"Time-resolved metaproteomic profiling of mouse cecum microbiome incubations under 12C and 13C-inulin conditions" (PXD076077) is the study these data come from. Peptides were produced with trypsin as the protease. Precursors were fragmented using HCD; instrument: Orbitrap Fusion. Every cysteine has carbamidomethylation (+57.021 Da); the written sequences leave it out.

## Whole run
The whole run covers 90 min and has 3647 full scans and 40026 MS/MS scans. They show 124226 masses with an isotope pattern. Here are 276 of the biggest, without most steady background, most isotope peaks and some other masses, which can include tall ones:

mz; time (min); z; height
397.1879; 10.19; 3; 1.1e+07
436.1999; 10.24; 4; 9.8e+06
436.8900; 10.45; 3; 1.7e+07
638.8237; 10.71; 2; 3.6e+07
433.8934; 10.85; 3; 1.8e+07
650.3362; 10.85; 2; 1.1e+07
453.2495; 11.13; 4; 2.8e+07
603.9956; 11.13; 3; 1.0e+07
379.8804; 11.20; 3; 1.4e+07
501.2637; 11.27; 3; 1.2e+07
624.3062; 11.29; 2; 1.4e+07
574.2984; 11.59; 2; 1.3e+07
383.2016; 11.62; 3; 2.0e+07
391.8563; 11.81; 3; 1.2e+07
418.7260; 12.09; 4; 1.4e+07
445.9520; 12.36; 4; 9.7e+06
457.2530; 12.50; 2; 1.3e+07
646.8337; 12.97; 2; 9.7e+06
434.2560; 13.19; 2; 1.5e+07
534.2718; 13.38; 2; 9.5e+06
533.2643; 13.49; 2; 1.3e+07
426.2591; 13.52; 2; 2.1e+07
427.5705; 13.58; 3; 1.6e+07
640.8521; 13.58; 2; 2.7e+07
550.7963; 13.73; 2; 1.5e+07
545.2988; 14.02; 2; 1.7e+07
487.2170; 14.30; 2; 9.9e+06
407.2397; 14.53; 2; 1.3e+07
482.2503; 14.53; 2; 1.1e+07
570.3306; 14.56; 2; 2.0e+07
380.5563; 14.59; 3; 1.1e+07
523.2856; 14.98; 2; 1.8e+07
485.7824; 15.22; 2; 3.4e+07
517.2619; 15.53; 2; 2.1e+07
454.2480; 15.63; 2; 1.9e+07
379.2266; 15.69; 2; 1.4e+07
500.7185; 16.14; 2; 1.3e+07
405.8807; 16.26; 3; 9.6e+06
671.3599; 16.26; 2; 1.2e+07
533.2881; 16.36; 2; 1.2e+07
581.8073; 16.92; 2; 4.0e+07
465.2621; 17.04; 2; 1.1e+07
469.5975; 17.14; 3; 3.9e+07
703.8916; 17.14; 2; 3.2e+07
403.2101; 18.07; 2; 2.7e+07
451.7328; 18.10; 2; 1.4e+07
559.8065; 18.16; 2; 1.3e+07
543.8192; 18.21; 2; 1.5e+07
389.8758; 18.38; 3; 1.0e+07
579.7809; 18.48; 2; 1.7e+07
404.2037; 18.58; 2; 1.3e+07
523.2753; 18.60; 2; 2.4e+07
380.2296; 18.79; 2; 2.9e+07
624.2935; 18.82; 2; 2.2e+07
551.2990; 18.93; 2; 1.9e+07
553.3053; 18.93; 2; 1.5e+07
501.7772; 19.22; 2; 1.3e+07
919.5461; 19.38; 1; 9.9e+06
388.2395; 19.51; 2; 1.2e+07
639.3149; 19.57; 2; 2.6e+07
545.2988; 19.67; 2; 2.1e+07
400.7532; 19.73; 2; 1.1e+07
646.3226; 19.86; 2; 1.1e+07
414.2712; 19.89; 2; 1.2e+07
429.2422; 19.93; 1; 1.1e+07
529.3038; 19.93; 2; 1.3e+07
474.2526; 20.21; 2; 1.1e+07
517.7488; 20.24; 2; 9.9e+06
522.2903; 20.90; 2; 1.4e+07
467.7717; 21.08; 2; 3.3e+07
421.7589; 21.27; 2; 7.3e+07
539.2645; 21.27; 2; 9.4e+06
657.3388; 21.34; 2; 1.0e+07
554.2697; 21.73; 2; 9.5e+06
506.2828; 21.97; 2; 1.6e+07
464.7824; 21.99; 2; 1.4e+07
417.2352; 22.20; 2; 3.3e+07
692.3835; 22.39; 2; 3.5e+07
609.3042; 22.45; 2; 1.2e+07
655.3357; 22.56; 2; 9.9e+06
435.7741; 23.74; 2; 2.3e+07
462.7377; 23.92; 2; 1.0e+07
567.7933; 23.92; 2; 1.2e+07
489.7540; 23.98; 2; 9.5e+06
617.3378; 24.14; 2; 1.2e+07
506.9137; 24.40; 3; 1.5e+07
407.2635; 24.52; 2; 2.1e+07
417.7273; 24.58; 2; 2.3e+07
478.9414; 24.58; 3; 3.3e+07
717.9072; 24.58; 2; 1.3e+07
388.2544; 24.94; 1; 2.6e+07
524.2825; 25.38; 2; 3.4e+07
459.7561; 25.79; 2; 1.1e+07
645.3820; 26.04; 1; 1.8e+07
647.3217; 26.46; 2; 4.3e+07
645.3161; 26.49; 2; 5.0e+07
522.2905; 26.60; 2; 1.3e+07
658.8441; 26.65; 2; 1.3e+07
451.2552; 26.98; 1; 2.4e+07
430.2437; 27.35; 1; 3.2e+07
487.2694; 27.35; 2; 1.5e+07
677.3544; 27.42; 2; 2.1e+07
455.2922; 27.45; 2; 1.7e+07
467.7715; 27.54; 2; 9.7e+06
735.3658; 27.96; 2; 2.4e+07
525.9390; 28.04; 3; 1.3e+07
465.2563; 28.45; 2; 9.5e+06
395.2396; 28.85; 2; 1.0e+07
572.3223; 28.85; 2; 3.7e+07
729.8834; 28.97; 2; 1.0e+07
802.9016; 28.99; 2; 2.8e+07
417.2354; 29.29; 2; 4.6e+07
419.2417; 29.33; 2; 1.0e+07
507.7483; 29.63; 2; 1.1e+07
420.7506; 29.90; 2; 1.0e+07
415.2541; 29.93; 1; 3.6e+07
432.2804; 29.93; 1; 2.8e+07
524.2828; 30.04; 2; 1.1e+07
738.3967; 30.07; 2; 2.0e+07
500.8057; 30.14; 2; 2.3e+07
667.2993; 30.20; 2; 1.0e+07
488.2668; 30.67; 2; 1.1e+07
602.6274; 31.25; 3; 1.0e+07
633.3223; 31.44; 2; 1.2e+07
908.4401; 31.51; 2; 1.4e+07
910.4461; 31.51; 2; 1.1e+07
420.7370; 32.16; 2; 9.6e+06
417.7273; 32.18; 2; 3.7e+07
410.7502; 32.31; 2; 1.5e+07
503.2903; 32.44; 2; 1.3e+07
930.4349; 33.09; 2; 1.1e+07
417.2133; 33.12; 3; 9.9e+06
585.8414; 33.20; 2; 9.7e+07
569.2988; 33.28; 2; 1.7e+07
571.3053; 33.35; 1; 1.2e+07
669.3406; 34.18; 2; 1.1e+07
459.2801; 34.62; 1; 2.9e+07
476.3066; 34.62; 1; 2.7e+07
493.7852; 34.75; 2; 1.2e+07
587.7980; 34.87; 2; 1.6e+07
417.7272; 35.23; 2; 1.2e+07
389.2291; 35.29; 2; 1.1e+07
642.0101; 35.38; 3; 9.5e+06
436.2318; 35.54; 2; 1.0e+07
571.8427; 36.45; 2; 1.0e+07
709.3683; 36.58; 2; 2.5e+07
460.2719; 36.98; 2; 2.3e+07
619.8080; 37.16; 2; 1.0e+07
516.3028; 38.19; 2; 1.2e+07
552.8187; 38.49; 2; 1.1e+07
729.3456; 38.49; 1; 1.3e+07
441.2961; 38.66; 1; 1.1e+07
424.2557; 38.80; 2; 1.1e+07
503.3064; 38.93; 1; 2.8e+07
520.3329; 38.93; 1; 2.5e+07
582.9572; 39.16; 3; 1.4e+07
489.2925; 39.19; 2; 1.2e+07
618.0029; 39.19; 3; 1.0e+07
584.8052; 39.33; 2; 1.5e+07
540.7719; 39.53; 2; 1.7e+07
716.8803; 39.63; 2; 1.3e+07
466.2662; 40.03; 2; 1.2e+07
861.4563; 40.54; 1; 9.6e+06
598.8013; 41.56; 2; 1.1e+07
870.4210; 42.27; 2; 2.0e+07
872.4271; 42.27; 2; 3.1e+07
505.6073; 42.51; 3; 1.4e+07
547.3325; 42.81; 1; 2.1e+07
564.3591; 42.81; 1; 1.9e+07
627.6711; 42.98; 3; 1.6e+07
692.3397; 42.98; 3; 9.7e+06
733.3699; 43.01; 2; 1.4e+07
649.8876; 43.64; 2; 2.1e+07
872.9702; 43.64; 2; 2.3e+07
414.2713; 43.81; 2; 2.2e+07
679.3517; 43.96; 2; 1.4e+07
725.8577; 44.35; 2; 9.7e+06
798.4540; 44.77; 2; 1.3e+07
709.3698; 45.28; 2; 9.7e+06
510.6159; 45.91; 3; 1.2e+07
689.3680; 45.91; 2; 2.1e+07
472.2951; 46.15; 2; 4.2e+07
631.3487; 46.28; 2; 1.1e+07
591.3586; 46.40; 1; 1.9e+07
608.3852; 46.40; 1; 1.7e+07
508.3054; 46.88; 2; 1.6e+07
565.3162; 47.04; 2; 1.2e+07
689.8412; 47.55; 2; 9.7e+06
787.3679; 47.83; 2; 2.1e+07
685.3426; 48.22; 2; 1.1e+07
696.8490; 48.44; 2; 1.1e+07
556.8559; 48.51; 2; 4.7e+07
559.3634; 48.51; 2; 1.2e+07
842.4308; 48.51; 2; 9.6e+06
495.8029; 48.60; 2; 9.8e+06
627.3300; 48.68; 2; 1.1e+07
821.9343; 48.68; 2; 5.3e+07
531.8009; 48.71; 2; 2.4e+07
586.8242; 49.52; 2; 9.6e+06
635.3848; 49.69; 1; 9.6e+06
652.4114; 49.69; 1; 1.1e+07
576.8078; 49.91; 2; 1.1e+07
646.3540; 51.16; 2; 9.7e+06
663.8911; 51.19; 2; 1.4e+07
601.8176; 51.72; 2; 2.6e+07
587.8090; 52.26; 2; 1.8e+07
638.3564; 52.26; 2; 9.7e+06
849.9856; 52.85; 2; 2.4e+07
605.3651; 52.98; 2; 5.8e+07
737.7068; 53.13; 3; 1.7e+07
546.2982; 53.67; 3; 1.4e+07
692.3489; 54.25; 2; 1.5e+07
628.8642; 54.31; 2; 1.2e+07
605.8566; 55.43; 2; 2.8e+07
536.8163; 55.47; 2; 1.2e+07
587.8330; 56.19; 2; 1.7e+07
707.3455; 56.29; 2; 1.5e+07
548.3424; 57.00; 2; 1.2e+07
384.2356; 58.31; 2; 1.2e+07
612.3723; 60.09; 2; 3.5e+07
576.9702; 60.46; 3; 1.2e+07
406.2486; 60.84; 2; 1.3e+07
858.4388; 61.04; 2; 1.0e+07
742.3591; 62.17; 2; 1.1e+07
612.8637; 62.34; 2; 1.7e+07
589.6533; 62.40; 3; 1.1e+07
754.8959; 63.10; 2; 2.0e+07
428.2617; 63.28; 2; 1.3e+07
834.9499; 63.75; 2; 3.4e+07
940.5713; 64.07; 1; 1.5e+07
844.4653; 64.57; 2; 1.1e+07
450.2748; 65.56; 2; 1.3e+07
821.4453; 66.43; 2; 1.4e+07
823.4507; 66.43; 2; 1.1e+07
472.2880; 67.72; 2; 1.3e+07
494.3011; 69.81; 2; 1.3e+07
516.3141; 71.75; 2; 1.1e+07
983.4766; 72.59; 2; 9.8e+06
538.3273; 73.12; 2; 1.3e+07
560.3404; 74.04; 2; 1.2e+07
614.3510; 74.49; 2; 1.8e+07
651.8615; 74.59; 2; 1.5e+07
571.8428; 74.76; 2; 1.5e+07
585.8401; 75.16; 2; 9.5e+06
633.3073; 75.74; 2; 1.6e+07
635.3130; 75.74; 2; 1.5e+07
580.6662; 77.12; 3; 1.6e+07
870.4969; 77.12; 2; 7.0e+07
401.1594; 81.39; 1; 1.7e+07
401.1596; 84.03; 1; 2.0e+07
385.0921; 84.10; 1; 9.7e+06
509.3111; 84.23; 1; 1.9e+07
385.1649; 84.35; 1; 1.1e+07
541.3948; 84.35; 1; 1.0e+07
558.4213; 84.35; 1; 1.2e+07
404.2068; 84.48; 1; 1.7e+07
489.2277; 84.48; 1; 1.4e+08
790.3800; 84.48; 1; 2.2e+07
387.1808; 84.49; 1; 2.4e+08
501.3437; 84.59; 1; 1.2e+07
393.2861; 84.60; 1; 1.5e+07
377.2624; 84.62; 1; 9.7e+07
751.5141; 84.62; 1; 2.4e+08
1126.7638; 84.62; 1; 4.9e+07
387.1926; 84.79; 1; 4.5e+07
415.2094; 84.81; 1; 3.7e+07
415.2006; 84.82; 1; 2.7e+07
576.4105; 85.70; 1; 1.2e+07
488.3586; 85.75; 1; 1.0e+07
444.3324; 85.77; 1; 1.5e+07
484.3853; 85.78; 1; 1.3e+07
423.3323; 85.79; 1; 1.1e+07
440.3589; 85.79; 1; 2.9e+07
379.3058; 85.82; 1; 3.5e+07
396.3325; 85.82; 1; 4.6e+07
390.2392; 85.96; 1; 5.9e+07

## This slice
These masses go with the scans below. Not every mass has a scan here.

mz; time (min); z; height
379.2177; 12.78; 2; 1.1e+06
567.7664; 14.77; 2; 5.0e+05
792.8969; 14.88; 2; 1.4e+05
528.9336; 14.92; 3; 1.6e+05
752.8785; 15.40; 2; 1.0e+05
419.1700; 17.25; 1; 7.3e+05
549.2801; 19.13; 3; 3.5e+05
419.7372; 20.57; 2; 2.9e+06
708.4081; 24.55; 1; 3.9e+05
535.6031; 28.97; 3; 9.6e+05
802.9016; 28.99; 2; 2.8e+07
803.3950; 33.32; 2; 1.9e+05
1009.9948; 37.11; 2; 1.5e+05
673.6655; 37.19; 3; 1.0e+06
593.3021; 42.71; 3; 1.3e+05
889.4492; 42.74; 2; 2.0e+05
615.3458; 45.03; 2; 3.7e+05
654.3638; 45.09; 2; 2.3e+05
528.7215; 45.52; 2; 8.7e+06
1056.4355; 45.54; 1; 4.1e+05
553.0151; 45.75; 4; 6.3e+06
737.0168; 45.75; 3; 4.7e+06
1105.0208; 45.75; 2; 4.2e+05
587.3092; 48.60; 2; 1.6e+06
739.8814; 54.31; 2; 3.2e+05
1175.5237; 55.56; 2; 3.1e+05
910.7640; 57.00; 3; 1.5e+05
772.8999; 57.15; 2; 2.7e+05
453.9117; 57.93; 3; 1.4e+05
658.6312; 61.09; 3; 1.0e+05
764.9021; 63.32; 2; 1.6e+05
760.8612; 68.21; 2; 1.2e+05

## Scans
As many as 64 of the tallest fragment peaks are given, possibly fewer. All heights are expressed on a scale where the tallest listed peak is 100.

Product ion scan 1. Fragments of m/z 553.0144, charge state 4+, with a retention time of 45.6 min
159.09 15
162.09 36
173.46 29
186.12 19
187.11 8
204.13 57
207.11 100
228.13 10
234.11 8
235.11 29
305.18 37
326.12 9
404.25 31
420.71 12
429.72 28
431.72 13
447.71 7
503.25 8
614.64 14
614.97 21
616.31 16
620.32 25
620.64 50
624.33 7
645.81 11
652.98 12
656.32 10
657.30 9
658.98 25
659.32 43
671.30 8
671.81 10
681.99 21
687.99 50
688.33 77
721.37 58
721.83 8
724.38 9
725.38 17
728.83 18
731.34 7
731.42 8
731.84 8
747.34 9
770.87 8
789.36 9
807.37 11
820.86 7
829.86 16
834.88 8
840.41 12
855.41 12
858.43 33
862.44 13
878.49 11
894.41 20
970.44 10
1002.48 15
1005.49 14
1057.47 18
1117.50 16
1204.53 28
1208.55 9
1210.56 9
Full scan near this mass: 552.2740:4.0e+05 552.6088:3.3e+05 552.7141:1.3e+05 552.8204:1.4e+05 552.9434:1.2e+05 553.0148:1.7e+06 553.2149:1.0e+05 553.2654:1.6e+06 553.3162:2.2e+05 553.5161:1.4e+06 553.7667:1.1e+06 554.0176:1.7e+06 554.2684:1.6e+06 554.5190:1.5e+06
Leading candidate: FSDYRPQFYFHTTDVTGK [confident, 99%]
Assigned peaks:
| m/z | ion |
|---|---|
| 186.12 | y2-H2O |
| 187.11 | y2-NH3 |
| 204.13 | y2 |
| 207.11 | a2 |
| 235.11 | b2 |
| 305.18 | y3 |
| 404.25 | y4 |
| 420.71 | y8-H2O(2+) |
| 429.72 | y8(2+) |
| 447.71 | b7(2+) |
| 503.25 | y9(2+) |
| 620.32 | y6 |
| 620.64 | y15(3+) |
| 658.98 | y16(3+) |
| 659.32 | y16(3+) 13C |
| 687.99 | y17(3+) |
| 688.33 | y17(3+) 13C |
| 721.37 | y7 |
| 770.87 | y13(2+) |
| 840.41 | y8-H2O |
| 858.43 | y8 |
| 894.41 | b7 |
| 1005.49 | y9 |
| 1204.53 | b9 |

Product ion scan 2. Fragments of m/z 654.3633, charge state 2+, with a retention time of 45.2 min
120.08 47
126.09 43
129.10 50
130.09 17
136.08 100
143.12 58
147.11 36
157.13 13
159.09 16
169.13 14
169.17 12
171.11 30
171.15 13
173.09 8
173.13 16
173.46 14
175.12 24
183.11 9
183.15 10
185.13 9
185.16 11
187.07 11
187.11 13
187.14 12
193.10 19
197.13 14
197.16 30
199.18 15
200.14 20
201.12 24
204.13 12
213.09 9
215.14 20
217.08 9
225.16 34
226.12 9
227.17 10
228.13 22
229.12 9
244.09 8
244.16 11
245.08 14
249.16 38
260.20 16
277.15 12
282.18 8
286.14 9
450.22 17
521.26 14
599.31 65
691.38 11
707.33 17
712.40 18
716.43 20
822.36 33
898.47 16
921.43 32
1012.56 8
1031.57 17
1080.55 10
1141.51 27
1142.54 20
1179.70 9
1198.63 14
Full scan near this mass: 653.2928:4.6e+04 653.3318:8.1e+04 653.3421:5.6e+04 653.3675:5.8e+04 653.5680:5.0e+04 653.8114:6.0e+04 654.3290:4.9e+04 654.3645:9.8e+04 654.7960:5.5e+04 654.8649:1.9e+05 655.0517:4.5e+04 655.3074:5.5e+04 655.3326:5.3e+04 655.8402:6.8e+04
Leading candidate: LYDTVTGIQLGK [fairly confident, 90%]
Assigned peaks:
| m/z | ion |
|---|---|
| 129.10 | y1-H2O |
| 130.09 | y1-NH3 |
| 136.08 | immonium Y |
| 147.11 | y1 |
| 187.11 | y2-NH3 |
| 204.13 | y2 |
| 249.16 | a2 |
| 277.15 | b2 |
| 716.43 | y7 |
| 1031.57 | y10 |

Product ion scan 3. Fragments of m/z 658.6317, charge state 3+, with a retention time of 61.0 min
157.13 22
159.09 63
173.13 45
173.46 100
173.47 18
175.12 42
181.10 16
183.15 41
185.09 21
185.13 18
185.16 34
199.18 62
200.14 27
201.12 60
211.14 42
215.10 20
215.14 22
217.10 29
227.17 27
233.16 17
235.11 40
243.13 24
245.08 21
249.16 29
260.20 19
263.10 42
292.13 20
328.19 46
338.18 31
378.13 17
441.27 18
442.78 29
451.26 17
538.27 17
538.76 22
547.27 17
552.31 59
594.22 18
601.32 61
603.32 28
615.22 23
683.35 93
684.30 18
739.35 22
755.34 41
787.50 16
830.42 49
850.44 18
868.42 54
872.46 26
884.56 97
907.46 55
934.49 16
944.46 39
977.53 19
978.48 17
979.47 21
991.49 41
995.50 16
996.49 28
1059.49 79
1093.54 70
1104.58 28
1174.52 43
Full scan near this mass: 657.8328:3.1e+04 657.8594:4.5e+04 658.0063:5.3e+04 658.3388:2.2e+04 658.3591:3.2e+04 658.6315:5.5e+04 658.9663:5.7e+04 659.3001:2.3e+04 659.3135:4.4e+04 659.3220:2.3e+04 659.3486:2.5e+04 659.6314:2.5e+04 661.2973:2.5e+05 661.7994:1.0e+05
Leading candidate: ISPDSDEAYQLAQDFM(ox)K [fairly confident, 90%]
Assigned peaks:
| m/z | ion |
|---|---|
| 173.13 | a2 |
| 201.12 | b2 |
| 684.30 | y5 |
| 755.34 | y6 |
| 868.42 | y7 |
| 978.48 | y8-H2O |
| 996.49 | y8 |

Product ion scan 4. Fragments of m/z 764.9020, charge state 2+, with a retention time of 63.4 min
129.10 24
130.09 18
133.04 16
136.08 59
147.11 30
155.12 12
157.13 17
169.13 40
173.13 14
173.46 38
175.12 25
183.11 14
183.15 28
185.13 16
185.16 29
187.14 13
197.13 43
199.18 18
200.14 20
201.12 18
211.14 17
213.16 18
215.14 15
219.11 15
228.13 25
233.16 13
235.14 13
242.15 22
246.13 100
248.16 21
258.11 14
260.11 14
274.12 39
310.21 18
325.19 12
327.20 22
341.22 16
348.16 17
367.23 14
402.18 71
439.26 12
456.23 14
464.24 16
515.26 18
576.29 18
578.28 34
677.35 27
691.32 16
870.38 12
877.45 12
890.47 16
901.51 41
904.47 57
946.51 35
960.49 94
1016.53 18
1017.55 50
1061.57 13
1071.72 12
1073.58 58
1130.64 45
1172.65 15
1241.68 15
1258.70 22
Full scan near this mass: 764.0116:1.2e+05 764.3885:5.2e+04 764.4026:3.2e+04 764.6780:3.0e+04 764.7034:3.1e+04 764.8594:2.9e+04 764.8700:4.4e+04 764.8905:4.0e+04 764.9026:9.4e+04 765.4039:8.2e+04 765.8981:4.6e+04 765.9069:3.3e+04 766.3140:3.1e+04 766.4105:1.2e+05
Leading candidate: MGAPVIGLVDCAGIR [confident, 99%]
Assigned peaks:
| m/z | ion |
|---|---|
| 133.04 | immonium C(cam) |
| 175.12 | y1 |
| 260.11 | b3 |
| 456.23 | b5 |
| 576.29 | y5 |
| 691.32 | y6 |
| 960.49 | y9 |
| 1073.58 | y10 |
| 1172.65 | y11 |

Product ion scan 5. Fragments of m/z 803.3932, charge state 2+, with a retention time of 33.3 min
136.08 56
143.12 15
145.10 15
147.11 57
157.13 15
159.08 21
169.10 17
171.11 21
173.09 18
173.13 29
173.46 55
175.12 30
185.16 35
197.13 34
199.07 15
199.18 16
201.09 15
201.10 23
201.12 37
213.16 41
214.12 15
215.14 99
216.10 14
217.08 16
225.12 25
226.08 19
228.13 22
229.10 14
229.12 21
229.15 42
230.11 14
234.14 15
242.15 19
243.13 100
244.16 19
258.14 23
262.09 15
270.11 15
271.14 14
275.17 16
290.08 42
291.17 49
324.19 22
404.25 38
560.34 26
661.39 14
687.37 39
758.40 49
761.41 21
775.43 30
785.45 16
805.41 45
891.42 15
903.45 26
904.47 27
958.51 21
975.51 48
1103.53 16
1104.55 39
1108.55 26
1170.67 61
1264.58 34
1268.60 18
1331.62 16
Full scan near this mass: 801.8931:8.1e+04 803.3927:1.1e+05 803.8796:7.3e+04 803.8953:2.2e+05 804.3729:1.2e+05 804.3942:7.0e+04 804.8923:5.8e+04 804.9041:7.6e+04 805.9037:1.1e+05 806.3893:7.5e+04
Leading candidate: ELVCEAQ(deam)NTGVIGSK [fairly confident, 95%]
Assigned peaks:
| m/z | ion |
|---|---|
| 147.11 | y1 |
| 215.14 | a2 |
| 225.12 | b2-H2O |
| 234.14 | y2 |
| 243.13 | b2 |
| 258.14 | internal TGV |
| 291.17 | y3 |
| 324.19 | b3-H2O |
| 404.25 | y4 |
| 560.34 | y6 |
| 661.39 | y7 |
| 758.40 | y8-NH3 |
| 775.43 | y8 |
| 904.47 | y9 |
| 975.51 | y10 |
| 1104.55 | y11 |
| 1264.58 | y12 |

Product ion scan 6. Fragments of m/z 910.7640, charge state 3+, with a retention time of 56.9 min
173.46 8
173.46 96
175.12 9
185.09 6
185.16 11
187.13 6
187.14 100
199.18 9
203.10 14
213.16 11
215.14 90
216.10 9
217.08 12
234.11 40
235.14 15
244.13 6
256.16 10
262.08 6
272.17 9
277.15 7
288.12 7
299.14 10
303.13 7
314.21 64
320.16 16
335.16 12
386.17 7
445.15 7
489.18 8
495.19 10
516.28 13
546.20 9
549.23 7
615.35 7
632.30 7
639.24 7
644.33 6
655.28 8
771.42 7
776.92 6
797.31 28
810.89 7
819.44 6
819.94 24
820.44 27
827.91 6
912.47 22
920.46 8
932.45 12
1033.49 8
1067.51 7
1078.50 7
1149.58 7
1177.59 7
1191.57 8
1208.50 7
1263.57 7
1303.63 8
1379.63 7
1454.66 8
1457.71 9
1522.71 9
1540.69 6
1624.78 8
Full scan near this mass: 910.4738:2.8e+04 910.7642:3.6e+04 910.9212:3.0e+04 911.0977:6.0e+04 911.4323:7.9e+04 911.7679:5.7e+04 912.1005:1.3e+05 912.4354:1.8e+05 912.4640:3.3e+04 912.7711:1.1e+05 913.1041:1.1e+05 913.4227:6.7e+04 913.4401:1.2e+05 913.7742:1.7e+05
Leading candidate: TIVYGVNDDTLTADDKIVSAGSCTTN [fairly confident, 90%]
Assigned peaks:
| m/z | ion |
|---|---|
| 185.09 | internal TT-H2O |
| 185.16 | internal IV-CO |
| 187.14 | a2 |
| 203.10 | internal TT |
| 213.16 | internal IV |
| 215.14 | b2 |
| 216.10 | y2-H2O |
| 217.08 | y2-NH3 |
| 234.11 | y2 |
| 244.13 | internal DK |
| 262.08 | internal CT |
| 288.12 | internal TAD |
| 303.13 | internal SAGS |
| 314.21 | b3 |
| 320.16 | internal VYG |
| 335.16 | y3 |
| 386.17 | internal GVND |
| 495.19 | y4 |
| 516.28 | b5-H2O |
| 615.35 | b6-H2O |
| 639.24 | y6 |
| 797.31 | y8 |
| 1078.50 | b10 |

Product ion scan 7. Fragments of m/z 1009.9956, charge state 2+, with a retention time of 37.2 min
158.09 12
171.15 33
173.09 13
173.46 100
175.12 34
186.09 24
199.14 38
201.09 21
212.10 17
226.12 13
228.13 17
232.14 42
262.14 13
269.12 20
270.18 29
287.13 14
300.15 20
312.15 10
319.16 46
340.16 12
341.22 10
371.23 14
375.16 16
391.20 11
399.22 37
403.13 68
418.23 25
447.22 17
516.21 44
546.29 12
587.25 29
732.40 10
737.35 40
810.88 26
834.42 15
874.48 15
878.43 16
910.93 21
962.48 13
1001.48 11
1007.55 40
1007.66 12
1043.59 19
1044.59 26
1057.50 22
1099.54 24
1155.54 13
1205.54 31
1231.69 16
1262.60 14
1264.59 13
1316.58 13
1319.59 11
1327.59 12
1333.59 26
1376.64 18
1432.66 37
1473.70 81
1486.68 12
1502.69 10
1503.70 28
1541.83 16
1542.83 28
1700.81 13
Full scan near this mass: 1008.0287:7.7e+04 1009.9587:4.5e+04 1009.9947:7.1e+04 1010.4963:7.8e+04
Leading candidate: VVAEFPNYHQTSEVVGDK [confident, 99%]
Assigned peaks:
| m/z | ion |
|---|---|
| 171.15 | a2 |
| 199.14 | b2 |
| 262.14 | y2 |
| 270.18 | b3 |
| 300.15 | internal VAE |
| 319.16 | y3 |
| 371.23 | a4 |
| 375.16 | internal PNY |
| 399.22 | b4 |
| 418.23 | y4 |
| 447.22 | internal VAEF |
| 546.29 | b5 |
| 737.35 | y13(2+) |
| 810.88 | y14(2+) |
| 834.42 | y8 |
| 910.93 | y16(2+) |
| 962.48 | y9 |
| 1001.48 | p-NH3(2+) |
| 1057.50 | b9 |
| 1099.54 | y10 |
| 1262.60 | y11 |
| 1376.64 | y12 |
| 1473.70 | y13 |
| 1502.69 | b13 |

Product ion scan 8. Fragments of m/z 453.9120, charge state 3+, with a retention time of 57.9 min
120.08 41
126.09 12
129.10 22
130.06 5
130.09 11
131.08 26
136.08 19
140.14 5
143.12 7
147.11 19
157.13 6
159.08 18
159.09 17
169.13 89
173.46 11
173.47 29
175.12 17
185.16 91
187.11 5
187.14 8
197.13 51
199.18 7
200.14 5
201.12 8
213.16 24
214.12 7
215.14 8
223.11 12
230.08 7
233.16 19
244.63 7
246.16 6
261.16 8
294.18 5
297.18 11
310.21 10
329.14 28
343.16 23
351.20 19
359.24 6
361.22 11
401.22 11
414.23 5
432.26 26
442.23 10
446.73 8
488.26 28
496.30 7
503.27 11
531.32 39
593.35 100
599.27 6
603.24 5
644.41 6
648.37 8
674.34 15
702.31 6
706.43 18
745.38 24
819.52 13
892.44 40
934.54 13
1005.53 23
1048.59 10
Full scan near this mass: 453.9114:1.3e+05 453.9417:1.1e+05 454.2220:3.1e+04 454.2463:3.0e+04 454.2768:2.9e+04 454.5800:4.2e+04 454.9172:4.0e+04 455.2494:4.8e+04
Leading candidate: GTPVIFAWHGFK [confident, 99%]
Assigned peaks:
| m/z | ion |
|---|---|
| 120.08 | immonium F |
| 129.10 | y1-H2O |
| 130.09 | y1-NH3 |
| 131.08 | a2 |
| 147.11 | y1 |
| 159.08 | b2 |
| 159.09 | immonium W |
| 244.63 | y4(2+) |
| 294.18 | y2 |
| 310.21 | internal PVI |
| 351.20 | y3 |
| 401.22 | y10(3+) |
| 446.73 | y7(2+) |
| 488.26 | y4 |
| 503.27 | y8(2+) |
| 674.34 | y5 |
| 745.38 | y6 |
| 892.44 | y7 |
| 1005.53 | y8 |

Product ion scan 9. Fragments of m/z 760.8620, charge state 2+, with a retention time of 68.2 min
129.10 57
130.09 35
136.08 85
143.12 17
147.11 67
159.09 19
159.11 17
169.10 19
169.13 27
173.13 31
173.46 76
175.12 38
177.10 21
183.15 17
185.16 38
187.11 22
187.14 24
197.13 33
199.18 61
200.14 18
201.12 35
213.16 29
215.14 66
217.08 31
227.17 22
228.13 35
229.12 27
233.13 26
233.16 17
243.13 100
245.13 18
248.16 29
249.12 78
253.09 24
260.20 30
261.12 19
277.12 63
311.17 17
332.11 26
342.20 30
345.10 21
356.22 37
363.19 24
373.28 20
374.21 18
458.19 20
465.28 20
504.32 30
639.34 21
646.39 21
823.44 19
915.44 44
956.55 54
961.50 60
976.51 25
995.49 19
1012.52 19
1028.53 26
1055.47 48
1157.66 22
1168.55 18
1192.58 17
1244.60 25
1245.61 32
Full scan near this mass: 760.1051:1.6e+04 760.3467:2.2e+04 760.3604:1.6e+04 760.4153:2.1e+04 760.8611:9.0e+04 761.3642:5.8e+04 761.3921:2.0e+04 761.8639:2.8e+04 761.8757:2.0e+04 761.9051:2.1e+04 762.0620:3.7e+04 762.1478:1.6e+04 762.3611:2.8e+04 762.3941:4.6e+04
Leading candidate: FESELFEYIDTK [confident, 99%]
Assigned peaks:
| m/z | ion |
|---|---|
| 129.10 | y1-H2O |
| 130.09 | y1-NH3 |
| 136.08 | immonium Y |
| 147.11 | y1 |
| 248.16 | y2 |
| 249.12 | a2 |
| 277.12 | b2 |
| 363.19 | y3 |
| 639.34 | y5 |
| 915.44 | y7 |
| 1028.53 | y8 |
| 1244.60 | y10 |
| 1245.61 | y10 13C |

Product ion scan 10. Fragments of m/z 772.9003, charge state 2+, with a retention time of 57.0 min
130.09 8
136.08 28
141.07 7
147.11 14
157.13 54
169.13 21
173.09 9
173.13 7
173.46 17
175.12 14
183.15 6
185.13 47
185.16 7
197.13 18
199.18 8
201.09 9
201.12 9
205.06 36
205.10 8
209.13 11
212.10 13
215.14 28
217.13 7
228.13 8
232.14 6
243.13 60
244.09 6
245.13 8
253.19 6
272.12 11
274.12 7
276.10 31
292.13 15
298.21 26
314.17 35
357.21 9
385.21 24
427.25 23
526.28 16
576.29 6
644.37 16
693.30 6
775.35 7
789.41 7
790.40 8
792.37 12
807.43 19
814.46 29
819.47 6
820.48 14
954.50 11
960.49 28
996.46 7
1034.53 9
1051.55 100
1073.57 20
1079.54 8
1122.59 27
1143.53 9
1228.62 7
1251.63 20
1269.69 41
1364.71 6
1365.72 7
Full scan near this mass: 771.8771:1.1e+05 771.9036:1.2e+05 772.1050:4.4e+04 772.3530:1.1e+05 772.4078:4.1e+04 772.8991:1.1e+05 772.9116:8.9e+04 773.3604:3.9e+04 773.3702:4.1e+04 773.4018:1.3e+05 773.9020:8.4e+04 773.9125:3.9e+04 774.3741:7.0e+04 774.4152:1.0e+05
Against scan 4, the neutral mass is about 16.00 Da heavier. The peaks in common include scan 4's y1, y5, y9 and y10. Shifted by that mass: scan 4's b3 to 276.10.
Leading candidate: M(ox)GAPVIGLVDCAGIR [confident, 99%]
Assigned peaks:
| m/z | ion |
|---|---|
| 141.07 | b2-CH4SO |
| 175.12 | y1 |
| 205.06 | b2 |
| 212.10 | b3-CH4SO |
| 276.10 | b3 |
| 576.29 | y5 |
| 960.49 | y9 |
| 1073.57 | y10 |
| 1269.69 | y12 |

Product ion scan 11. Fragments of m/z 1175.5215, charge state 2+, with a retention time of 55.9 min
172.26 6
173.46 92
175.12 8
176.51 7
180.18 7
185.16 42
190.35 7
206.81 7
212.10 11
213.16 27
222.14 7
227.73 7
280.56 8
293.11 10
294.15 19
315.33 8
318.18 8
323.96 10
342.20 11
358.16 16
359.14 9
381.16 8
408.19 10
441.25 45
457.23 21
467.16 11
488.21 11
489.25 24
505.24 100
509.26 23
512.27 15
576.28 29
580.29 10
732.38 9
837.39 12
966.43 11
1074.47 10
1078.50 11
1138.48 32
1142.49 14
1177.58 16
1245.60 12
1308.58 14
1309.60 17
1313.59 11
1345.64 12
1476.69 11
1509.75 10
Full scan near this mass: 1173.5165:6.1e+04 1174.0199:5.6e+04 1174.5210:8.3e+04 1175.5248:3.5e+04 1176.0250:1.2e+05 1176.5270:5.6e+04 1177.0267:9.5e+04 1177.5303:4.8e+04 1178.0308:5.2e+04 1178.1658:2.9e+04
Leading candidate: not identified

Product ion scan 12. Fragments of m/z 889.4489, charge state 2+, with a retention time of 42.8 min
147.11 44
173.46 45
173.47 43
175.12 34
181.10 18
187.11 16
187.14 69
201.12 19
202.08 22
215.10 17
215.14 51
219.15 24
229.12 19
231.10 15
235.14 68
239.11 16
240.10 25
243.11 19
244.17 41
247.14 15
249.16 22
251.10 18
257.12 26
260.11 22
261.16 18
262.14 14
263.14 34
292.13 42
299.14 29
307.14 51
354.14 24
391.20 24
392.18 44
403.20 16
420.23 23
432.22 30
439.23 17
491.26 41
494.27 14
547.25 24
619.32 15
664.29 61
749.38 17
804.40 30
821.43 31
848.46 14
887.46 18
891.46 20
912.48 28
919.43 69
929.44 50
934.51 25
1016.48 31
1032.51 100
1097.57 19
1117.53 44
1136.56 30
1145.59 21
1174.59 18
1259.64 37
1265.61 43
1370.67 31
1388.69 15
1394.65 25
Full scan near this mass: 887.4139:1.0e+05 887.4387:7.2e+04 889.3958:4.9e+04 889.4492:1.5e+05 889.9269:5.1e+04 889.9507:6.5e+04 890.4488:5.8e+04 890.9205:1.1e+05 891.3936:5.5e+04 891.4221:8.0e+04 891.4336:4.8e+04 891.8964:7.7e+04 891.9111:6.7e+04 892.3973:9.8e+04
Leading candidate: VYQQNIIDNAQALCK [confident, 99%]
Assigned peaks:
| m/z | ion |
|---|---|
| 147.11 | y1 |
| 235.14 | a2 |
| 263.14 | b2 |
| 307.14 | y2 |
| 391.20 | b3 |
| 403.20 | y3-NH3 |
| 420.23 | y3 |
| 491.26 | y4 |
| 619.32 | y5 |
| 749.38 | y13-H2O(2+) |
| 804.40 | y7 |
| 919.43 | y8 |
| 1032.51 | y9 |
| 1145.59 | y10 |
| 1259.64 | y11 |
| 1370.67 | y12-NH3 |

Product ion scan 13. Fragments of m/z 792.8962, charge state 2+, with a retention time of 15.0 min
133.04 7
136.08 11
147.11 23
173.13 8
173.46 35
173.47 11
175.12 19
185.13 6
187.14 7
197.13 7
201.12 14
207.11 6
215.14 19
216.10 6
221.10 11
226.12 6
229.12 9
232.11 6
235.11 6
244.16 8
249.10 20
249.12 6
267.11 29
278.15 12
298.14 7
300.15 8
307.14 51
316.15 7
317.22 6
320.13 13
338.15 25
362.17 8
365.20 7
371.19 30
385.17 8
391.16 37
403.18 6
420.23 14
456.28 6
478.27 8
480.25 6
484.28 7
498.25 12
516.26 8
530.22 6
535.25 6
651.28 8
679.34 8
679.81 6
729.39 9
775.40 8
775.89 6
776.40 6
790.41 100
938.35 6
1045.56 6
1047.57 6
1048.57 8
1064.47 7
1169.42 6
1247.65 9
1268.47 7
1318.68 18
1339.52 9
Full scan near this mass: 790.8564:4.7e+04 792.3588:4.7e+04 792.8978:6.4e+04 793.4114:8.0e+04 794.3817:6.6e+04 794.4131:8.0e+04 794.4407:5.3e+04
Leading candidate: EHAAETSTEQQLIK [fairly confident, 90%]
Assigned peaks:
| m/z | ion |
|---|---|
| 147.11 | y1 |
| 249.10 | b2-H2O |
| 267.11 | b2 |
| 320.13 | b3-H2O |
| 338.15 | b3 |
| 1047.57 | y9 |
| 1247.65 | y11 |
| 1318.68 | y12 |

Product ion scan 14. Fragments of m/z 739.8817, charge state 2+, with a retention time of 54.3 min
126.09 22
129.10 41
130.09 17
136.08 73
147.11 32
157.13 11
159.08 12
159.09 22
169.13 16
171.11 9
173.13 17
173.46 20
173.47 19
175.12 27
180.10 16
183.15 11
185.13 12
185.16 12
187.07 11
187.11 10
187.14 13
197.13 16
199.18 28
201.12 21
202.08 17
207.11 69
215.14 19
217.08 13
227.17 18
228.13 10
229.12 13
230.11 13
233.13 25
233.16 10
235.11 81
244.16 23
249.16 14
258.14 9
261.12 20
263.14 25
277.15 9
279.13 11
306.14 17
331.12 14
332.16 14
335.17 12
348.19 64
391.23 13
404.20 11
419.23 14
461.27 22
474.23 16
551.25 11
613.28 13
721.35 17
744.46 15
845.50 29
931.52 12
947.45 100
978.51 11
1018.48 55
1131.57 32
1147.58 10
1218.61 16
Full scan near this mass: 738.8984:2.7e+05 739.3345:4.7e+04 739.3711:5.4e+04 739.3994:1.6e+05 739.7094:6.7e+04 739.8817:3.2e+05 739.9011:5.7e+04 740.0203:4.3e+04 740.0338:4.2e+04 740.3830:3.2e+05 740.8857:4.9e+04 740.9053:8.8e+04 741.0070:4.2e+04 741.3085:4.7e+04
Leading candidate: AYILAPQ(deam)GLTDGMK [confident, 98%]
Assigned peaks:
| m/z | ion |
|---|---|
| 129.10 | y1-H2O |
| 130.09 | y1-NH3 |
| 136.08 | immonium Y |
| 147.11 | y1 |
| 157.13 | internal LA-CO |
| 159.08 | internal Q(deam)G-CO |
| 171.11 | internal GL |
| 185.13 | internal LA |
| 187.07 | internal Q(deam)G |
| 187.14 | internal LT-CO |
| 197.13 | internal LT-H2O |
| 199.18 | internal IL-CO |
| 207.11 | a2 |
| 215.14 | internal LT |
| 217.08 | internal TD |
| 227.17 | internal IL |
| 235.11 | b2 |
| 249.16 | internal YI-CO |
| 261.12 | y2-NH3 |
| 277.15 | internal YI |
| 335.17 | y3 |
| 348.19 | b3 |
| 461.27 | b4 |
| 474.23 | y9(2+) |
| 551.25 | y5 |
| 613.28 | internal PQ(deam)GLTD |
| 721.35 | y7 |
| 947.45 | y9 |
| 1018.48 | y10 |
| 1131.57 | y11 |

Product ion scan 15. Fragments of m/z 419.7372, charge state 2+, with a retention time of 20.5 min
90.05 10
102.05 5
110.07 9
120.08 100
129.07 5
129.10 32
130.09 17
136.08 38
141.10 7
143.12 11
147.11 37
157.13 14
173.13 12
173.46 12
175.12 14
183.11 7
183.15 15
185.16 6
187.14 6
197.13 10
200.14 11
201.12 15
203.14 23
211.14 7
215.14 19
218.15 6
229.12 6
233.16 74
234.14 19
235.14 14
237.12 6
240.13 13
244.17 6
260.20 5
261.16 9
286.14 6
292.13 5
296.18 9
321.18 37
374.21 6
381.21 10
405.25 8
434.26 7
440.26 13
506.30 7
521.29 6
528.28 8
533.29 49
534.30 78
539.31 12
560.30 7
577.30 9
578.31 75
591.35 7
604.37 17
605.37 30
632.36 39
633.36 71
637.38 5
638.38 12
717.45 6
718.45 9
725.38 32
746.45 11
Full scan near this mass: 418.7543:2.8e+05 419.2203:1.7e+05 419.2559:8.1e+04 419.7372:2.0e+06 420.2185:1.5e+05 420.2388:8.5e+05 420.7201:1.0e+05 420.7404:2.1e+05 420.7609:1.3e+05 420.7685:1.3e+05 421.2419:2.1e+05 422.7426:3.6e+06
Leading candidate: LFGSISSK [leaning, 70%] or LFGSVTSK [doubtful, 30%]
Assigned peaks for the leading candidate:
| m/z | ion |
|---|---|
| 120.08 | immonium F |
| 129.10 | y1-H2O |
| 130.09 | y1-NH3 |
| 147.11 | y1 |
| 233.16 | a2 |
| 234.14 | y2 |
| 261.16 | b2 |
| 292.13 | internal FGS |
| 321.18 | y3 |
| 434.26 | y4 |
| 521.29 | y5 |
| 560.30 | y6-H2O |
| 578.31 | y6 |
| 725.38 | y7 |

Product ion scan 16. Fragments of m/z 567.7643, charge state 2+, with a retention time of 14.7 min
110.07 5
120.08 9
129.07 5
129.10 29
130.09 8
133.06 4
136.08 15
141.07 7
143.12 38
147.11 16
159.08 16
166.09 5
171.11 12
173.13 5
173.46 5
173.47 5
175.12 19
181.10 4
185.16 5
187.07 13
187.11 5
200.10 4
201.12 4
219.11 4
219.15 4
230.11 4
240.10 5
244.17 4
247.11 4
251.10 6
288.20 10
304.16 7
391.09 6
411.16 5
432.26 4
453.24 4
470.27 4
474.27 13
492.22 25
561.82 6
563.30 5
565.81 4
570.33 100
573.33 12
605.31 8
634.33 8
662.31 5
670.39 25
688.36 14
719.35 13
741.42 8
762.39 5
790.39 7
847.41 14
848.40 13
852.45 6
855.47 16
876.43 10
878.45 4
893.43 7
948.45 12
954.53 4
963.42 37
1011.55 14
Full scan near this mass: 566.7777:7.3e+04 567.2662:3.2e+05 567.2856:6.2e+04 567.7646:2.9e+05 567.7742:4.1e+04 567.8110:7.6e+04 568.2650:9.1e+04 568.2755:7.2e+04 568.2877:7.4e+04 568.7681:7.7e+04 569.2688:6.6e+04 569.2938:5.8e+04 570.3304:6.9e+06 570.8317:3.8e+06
Leading candidate: GETGANLGMER [confident, 99%]
Assigned peaks:
| m/z | ion |
|---|---|
| 159.08 | a2 |
| 175.12 | y1 |
| 187.07 | b2 |
| 304.16 | y2 |
| 492.22 | y4 |
| 605.31 | y5 |
| 719.35 | y6 |
| 790.39 | y7 |
| 847.41 | y8 |
| 948.45 | y9 |
Probable co-eluting peptide: EQNGAAMSLGR (2+, m/z 567.27): y4 432.26, y5 563.30, y6 634.33, y8 762.39, y9 876.43

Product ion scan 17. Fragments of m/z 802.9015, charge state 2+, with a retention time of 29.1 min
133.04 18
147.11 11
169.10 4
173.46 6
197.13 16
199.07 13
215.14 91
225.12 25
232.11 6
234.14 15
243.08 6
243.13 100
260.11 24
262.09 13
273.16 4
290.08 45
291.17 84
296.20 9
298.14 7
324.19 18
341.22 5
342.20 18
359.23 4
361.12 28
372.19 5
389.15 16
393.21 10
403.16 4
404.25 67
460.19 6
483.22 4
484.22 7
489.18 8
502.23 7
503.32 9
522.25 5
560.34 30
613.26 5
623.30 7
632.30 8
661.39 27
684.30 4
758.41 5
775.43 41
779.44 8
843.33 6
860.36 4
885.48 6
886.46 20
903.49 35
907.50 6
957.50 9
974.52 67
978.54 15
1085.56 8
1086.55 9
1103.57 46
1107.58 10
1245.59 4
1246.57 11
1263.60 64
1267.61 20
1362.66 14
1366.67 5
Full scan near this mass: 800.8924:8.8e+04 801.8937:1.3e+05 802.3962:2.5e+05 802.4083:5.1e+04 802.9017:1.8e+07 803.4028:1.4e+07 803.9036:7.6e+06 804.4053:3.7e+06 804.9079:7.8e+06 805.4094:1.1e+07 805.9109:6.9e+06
Against scan 5, this peptide measures about 0.98 Da lighter. Recurring here: that scan's b2, y1, y2, y3, y4, y6, y7 and y8. Shifted by that mass: that scan's y9 to 903.49, y10 to 974.52, y11 to 1103.57, y12 to 1263.60.
Leading candidate: ELVCEAQNTGVIGSK [confident, 99%]
Assigned peaks:
| m/z | ion |
|---|---|
| 133.04 | immonium C(cam) |
| 147.11 | y1 |
| 215.14 | a2 |
| 225.12 | b2-H2O |
| 232.11 | internal VC-CO |
| 234.14 | y2 |
| 243.13 | b2 |
| 260.11 | internal VC |
| 262.09 | internal CE-CO |
| 273.16 | y3-H2O |
| 290.08 | internal CE |
| 291.17 | y3 |
| 324.19 | b3-H2O |
| 342.20 | b3 |
| 361.12 | internal CEA |
| 372.19 | internal NTGV |
| 389.15 | internal VCE |
| 404.25 | y4 |
| 460.19 | internal VCEA |
| 484.22 | b4-H2O |
| 489.18 | internal CEAQ |
| 502.23 | b4 |
| 503.32 | y5 |
| 560.34 | y6 |
| 613.26 | b5-H2O |
| 623.30 | y12-H2O(2+) |
| 632.30 | y12(2+) |
| 661.39 | y7 |
| 684.30 | b6-H2O |
| 758.41 | y8-NH3 |
| 775.43 | y8 |
| 885.48 | y9-H2O |
| 886.46 | y9-NH3 |
| 903.49 | y9 |
| 957.50 | y10-NH3 |
| 974.52 | y10 |
| 1085.56 | y11-H2O |
| 1086.55 | y11-NH3 |
| 1103.57 | y11 |
| 1245.59 | y12-H2O |
| 1246.57 | y12-NH3 |
| 1263.60 | y12 |
| 1362.66 | y13 |

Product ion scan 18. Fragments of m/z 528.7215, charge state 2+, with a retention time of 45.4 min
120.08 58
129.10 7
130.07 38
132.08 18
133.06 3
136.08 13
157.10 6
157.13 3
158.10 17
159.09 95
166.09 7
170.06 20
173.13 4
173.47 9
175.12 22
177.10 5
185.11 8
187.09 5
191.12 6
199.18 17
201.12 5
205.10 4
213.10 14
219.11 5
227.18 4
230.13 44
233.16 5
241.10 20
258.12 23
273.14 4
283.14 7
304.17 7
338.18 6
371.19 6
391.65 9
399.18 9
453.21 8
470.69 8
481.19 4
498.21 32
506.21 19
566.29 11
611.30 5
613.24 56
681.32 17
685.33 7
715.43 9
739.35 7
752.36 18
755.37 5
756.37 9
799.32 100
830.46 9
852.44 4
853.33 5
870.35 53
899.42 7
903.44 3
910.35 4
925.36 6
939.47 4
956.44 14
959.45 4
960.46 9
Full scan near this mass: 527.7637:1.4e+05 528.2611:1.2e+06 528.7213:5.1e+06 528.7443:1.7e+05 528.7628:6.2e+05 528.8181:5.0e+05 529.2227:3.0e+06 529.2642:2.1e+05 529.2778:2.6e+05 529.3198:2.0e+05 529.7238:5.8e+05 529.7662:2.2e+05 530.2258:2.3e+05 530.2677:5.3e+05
Leading candidate: WAWDCYR [confident, 99%]
Assigned peaks:
| m/z | ion |
|---|---|
| 136.08 | immonium Y |
| 159.09 | immonium W |
| 175.12 | y1 |
| 230.13 | a2 |
| 258.12 | b2 |
| 338.18 | y2 |
| 391.65 | y5-NH3(2+) |
| 481.19 | y3-NH3 |
| 498.21 | y3 |
| 613.24 | y4 |
| 799.32 | y5 |
| 853.33 | y6-NH3 |
| 870.35 | y6 |
Probable co-eluting peptide: VGFADLYDR (2+, m/z 528.26): b2 157.10, b3 304.17, y3 453.21, y4 566.29, y5 681.32, y6 752.36, y7 899.42, y8 956.44

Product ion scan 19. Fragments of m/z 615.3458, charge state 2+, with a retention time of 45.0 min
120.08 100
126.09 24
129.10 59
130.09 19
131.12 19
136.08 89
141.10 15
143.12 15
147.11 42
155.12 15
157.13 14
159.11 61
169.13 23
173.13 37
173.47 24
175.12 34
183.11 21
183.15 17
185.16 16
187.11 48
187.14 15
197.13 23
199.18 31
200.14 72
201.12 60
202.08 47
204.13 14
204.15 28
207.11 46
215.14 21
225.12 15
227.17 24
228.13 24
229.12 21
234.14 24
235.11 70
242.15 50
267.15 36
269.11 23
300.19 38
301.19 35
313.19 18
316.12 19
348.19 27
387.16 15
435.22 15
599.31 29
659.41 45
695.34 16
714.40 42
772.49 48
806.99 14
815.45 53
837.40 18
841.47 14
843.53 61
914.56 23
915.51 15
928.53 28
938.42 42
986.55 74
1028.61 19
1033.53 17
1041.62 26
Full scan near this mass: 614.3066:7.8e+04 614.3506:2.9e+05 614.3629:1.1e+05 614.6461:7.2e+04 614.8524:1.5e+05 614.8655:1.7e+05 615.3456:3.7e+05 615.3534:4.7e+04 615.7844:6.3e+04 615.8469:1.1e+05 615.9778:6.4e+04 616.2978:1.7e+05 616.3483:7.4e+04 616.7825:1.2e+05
Leading candidate: SNNAALAQILSK [confident, 99%]
Assigned peaks:
| m/z | ion |
|---|---|
| 129.10 | y1-H2O |
| 130.09 | y1-NH3 |
| 147.11 | y1 |
| 202.08 | b2 |
| 234.14 | y2 |
| 316.12 | b3 |
| 387.16 | b4 |
| 659.41 | y6 |
| 772.49 | y7 |
| 843.53 | y8 |
| 914.56 | y9 |
| 1028.61 | y10 |

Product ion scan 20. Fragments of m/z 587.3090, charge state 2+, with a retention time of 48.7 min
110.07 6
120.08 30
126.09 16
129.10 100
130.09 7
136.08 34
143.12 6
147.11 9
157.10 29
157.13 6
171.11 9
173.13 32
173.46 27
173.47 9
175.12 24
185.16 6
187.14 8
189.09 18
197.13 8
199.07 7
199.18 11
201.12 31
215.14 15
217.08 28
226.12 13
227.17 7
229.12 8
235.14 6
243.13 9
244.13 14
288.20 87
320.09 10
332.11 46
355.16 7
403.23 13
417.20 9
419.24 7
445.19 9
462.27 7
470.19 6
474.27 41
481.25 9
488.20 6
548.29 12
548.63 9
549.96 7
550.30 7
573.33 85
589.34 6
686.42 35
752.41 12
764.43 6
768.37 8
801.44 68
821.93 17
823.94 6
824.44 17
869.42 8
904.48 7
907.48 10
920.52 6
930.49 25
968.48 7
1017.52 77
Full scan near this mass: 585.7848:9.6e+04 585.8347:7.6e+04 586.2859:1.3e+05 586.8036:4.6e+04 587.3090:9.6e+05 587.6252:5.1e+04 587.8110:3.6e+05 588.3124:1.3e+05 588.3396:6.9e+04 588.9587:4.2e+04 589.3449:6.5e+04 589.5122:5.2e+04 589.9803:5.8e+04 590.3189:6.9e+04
Leading candidate: GVSEDIVADLR [confident, 99%]
Assigned peaks:
| m/z | ion |
|---|---|
| 129.10 | a2 |
| 143.12 | internal VA-CO |
| 157.10 | b2 |
| 171.11 | internal VA |
| 175.12 | y1 |
| 189.09 | internal SE-CO |
| 199.07 | internal SE-H2O |
| 201.12 | internal DI-CO |
| 217.08 | internal SE |
| 226.12 | b3-H2O |
| 229.12 | internal DI |
| 244.13 | b3 |
| 288.20 | y2 |
| 332.11 | internal SED |
| 355.16 | b4-H2O |
| 403.23 | y3 |
| 445.19 | internal SEDI |
| 470.19 | b5-H2O |
| 474.27 | y4 |
| 488.20 | b5 |
| 573.33 | y5 |
| 686.42 | y6 |
| 801.44 | y7 |
| 930.49 | y8 |
| 1017.52 | y9 |

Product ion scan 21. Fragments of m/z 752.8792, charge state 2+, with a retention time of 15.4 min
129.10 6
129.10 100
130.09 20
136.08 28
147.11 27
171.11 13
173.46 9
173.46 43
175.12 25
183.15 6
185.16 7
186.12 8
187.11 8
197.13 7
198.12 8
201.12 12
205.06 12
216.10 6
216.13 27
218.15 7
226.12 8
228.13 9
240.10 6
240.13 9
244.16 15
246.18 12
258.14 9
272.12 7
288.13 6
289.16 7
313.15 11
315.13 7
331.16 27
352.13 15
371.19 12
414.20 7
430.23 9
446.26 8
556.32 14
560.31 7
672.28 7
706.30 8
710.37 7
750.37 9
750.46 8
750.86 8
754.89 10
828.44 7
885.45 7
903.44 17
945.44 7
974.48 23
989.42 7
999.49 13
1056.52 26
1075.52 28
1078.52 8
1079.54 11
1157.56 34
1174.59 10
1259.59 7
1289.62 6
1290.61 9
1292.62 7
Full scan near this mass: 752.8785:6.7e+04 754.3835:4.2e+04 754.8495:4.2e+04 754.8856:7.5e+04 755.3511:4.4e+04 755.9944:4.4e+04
Leading candidate: SKDVTADEVNEAVK [confident, 99%]
Assigned peaks:
| m/z | ion |
|---|---|
| 129.10 | y1-H2O |
| 130.09 | y1-NH3 |
| 147.11 | y1 |
| 198.12 | b2-H2O |
| 216.13 | b2 |
| 246.18 | y2 |
| 313.15 | b3-H2O |
| 315.13 | internal NEA |
| 331.16 | b3 |
| 414.20 | internal VNEA |
| 430.23 | b4 |
| 446.26 | y4 |
| 560.31 | y5 |
| 903.44 | y8 |
| 974.48 | y9 |
| 1075.52 | y10 |
| 1157.56 | y11-NH3 |
| 1174.59 | y11 |
| 1259.59 | b12 |
| 1289.62 | y12 |
| 1290.61 | y12 13C |

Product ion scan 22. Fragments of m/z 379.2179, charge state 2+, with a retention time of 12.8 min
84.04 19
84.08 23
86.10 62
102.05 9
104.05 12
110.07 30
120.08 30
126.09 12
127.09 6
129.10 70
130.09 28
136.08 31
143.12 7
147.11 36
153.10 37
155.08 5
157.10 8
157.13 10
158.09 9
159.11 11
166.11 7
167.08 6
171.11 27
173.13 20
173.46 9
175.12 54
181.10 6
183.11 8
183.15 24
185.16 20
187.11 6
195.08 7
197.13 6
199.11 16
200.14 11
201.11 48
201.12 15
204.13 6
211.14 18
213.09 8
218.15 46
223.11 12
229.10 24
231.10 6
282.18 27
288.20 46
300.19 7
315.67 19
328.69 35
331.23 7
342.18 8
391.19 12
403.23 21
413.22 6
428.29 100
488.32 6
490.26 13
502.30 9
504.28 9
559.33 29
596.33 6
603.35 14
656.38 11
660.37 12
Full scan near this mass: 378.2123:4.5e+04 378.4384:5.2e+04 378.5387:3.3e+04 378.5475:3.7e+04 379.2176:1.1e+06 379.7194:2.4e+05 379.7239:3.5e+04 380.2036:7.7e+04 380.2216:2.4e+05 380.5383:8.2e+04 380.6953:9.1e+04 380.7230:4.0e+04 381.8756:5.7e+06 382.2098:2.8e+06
Leading candidate: TPMPIAK [confident, 99%]
Assigned peaks:
| m/z | ion |
|---|---|
| 84.08 | immonium K-NH3 |
| 86.10 | immonium L/I |
| 104.05 | immonium M |
| 129.10 | y1-H2O |
| 130.09 | y1-NH3 |
| 147.11 | y1 |
| 171.11 | a2 |
| 181.10 | b2-H2O |
| 199.11 | b2 |
| 200.14 | y2-H2O |
| 201.12 | y2-NH3 |
| 218.15 | y2 |
| 282.18 | internal PIA |
| 328.69 | y6(2+) |
| 331.23 | y3 |
| 342.18 | internal MPI |
| 413.22 | internal MPIA |
| 428.29 | y4 |
| 559.33 | y5 |
| 656.38 | y6 |

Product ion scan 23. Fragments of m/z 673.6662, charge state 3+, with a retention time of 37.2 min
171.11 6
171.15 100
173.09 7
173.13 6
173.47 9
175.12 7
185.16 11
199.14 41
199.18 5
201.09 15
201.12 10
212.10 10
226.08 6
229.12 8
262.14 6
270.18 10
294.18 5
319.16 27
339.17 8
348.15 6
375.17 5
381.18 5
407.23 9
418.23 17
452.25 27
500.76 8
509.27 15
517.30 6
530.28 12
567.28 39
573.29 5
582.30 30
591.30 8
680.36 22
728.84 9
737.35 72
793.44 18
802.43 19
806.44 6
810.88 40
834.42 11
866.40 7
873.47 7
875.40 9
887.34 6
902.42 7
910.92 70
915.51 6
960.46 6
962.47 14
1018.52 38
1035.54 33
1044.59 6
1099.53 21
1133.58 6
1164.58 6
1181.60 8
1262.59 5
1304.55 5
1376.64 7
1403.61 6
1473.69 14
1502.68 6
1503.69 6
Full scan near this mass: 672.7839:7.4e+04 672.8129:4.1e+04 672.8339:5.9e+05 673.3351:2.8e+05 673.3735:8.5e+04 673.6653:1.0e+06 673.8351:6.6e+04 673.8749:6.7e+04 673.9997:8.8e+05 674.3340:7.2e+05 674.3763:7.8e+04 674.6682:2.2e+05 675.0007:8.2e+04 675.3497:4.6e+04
The same neutral mass as scan 7, in a different charge state and at about the same time. The peaks in common include that scan's y9, y10, y11, y12, y13, y13(2+), y14(2+) and y16(2+).
Leading candidate: VVAEFPNYHQTSEVVGDK [confident, 99%]
Assigned peaks:
| m/z | ion |
|---|---|
| 171.11 | internal VA |
| 171.15 | a2 |
| 173.09 | internal AE-CO |
| 199.14 | b2 |
| 201.09 | internal AE |
| 201.12 | internal EV-CO |
| 212.10 | internal PN |
| 229.12 | internal EV |
| 262.14 | y2 |
| 270.18 | b3 |
| 319.16 | y3 |
| 348.15 | internal AEF |
| 375.17 | internal PNY |
| 418.23 | y4 |
| 517.30 | y5 |
| 728.84 | y13-NH3(2+) |
| 737.35 | y13(2+) |
| 810.88 | y14(2+) |
| 834.42 | y8 |
| 866.40 | y15-H2O(2+) |
| 875.40 | y15(2+) |
| 902.42 | y16-NH3(2+) |
| 910.92 | y16(2+) |
| 960.46 | y17(2+) |
| 962.47 | y9 |
| 1099.53 | y10 |
| 1262.59 | y11 |
| 1376.64 | y12 |
| 1473.69 | y13 |
| 1502.68 | b13 |
| 1503.69 | b13 13C |

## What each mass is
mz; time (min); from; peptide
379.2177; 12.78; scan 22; TPMPIAK
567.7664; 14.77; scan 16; GETGANLGMER
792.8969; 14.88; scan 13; EHAAETSTEQQLIK
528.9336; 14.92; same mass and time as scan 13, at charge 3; EHAAETSTEQQLIK
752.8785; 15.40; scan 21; SKDVTADEVNEAVK
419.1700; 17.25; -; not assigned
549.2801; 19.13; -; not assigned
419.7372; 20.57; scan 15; LFGSISSK (uncertain)
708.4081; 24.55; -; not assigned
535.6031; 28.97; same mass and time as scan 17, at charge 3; ELVCEAQNTGVIGSK
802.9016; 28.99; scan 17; ELVCEAQNTGVIGSK
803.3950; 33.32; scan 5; ELVCEAQ(deam)NTGVIGSK
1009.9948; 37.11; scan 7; VVAEFPNYHQTSEVVGDK
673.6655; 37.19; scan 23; VVAEFPNYHQTSEVVGDK
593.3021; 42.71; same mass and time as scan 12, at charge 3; VYQQNIIDNAQALCK
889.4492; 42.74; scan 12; VYQQNIIDNAQALCK
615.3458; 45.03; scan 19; SNNAALAQILSK
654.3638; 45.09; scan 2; LYDTVTGIQLGK
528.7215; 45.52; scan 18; WAWDCYR
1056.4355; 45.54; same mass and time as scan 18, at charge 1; WAWDCYR
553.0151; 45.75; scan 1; FSDYRPQFYFHTTDVTGK
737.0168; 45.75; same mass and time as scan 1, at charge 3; FSDYRPQFYFHTTDVTGK
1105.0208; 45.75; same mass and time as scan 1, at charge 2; FSDYRPQFYFHTTDVTGK
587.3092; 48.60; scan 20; GVSEDIVADLR
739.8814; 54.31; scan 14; AYILAPQ(deam)GLTDGMK
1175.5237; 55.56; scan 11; not assigned
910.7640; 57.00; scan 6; TIVYGVNDDTLTADDKIVSAGSCTTN
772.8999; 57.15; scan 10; M(ox)GAPVIGLVDCAGIR
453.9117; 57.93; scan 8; GTPVIFAWHGFK
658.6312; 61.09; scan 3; ISPDSDEAYQLAQDFM(ox)K
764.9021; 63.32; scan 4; MGAPVIGLVDCAGIR
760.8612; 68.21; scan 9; FESELFEYIDTK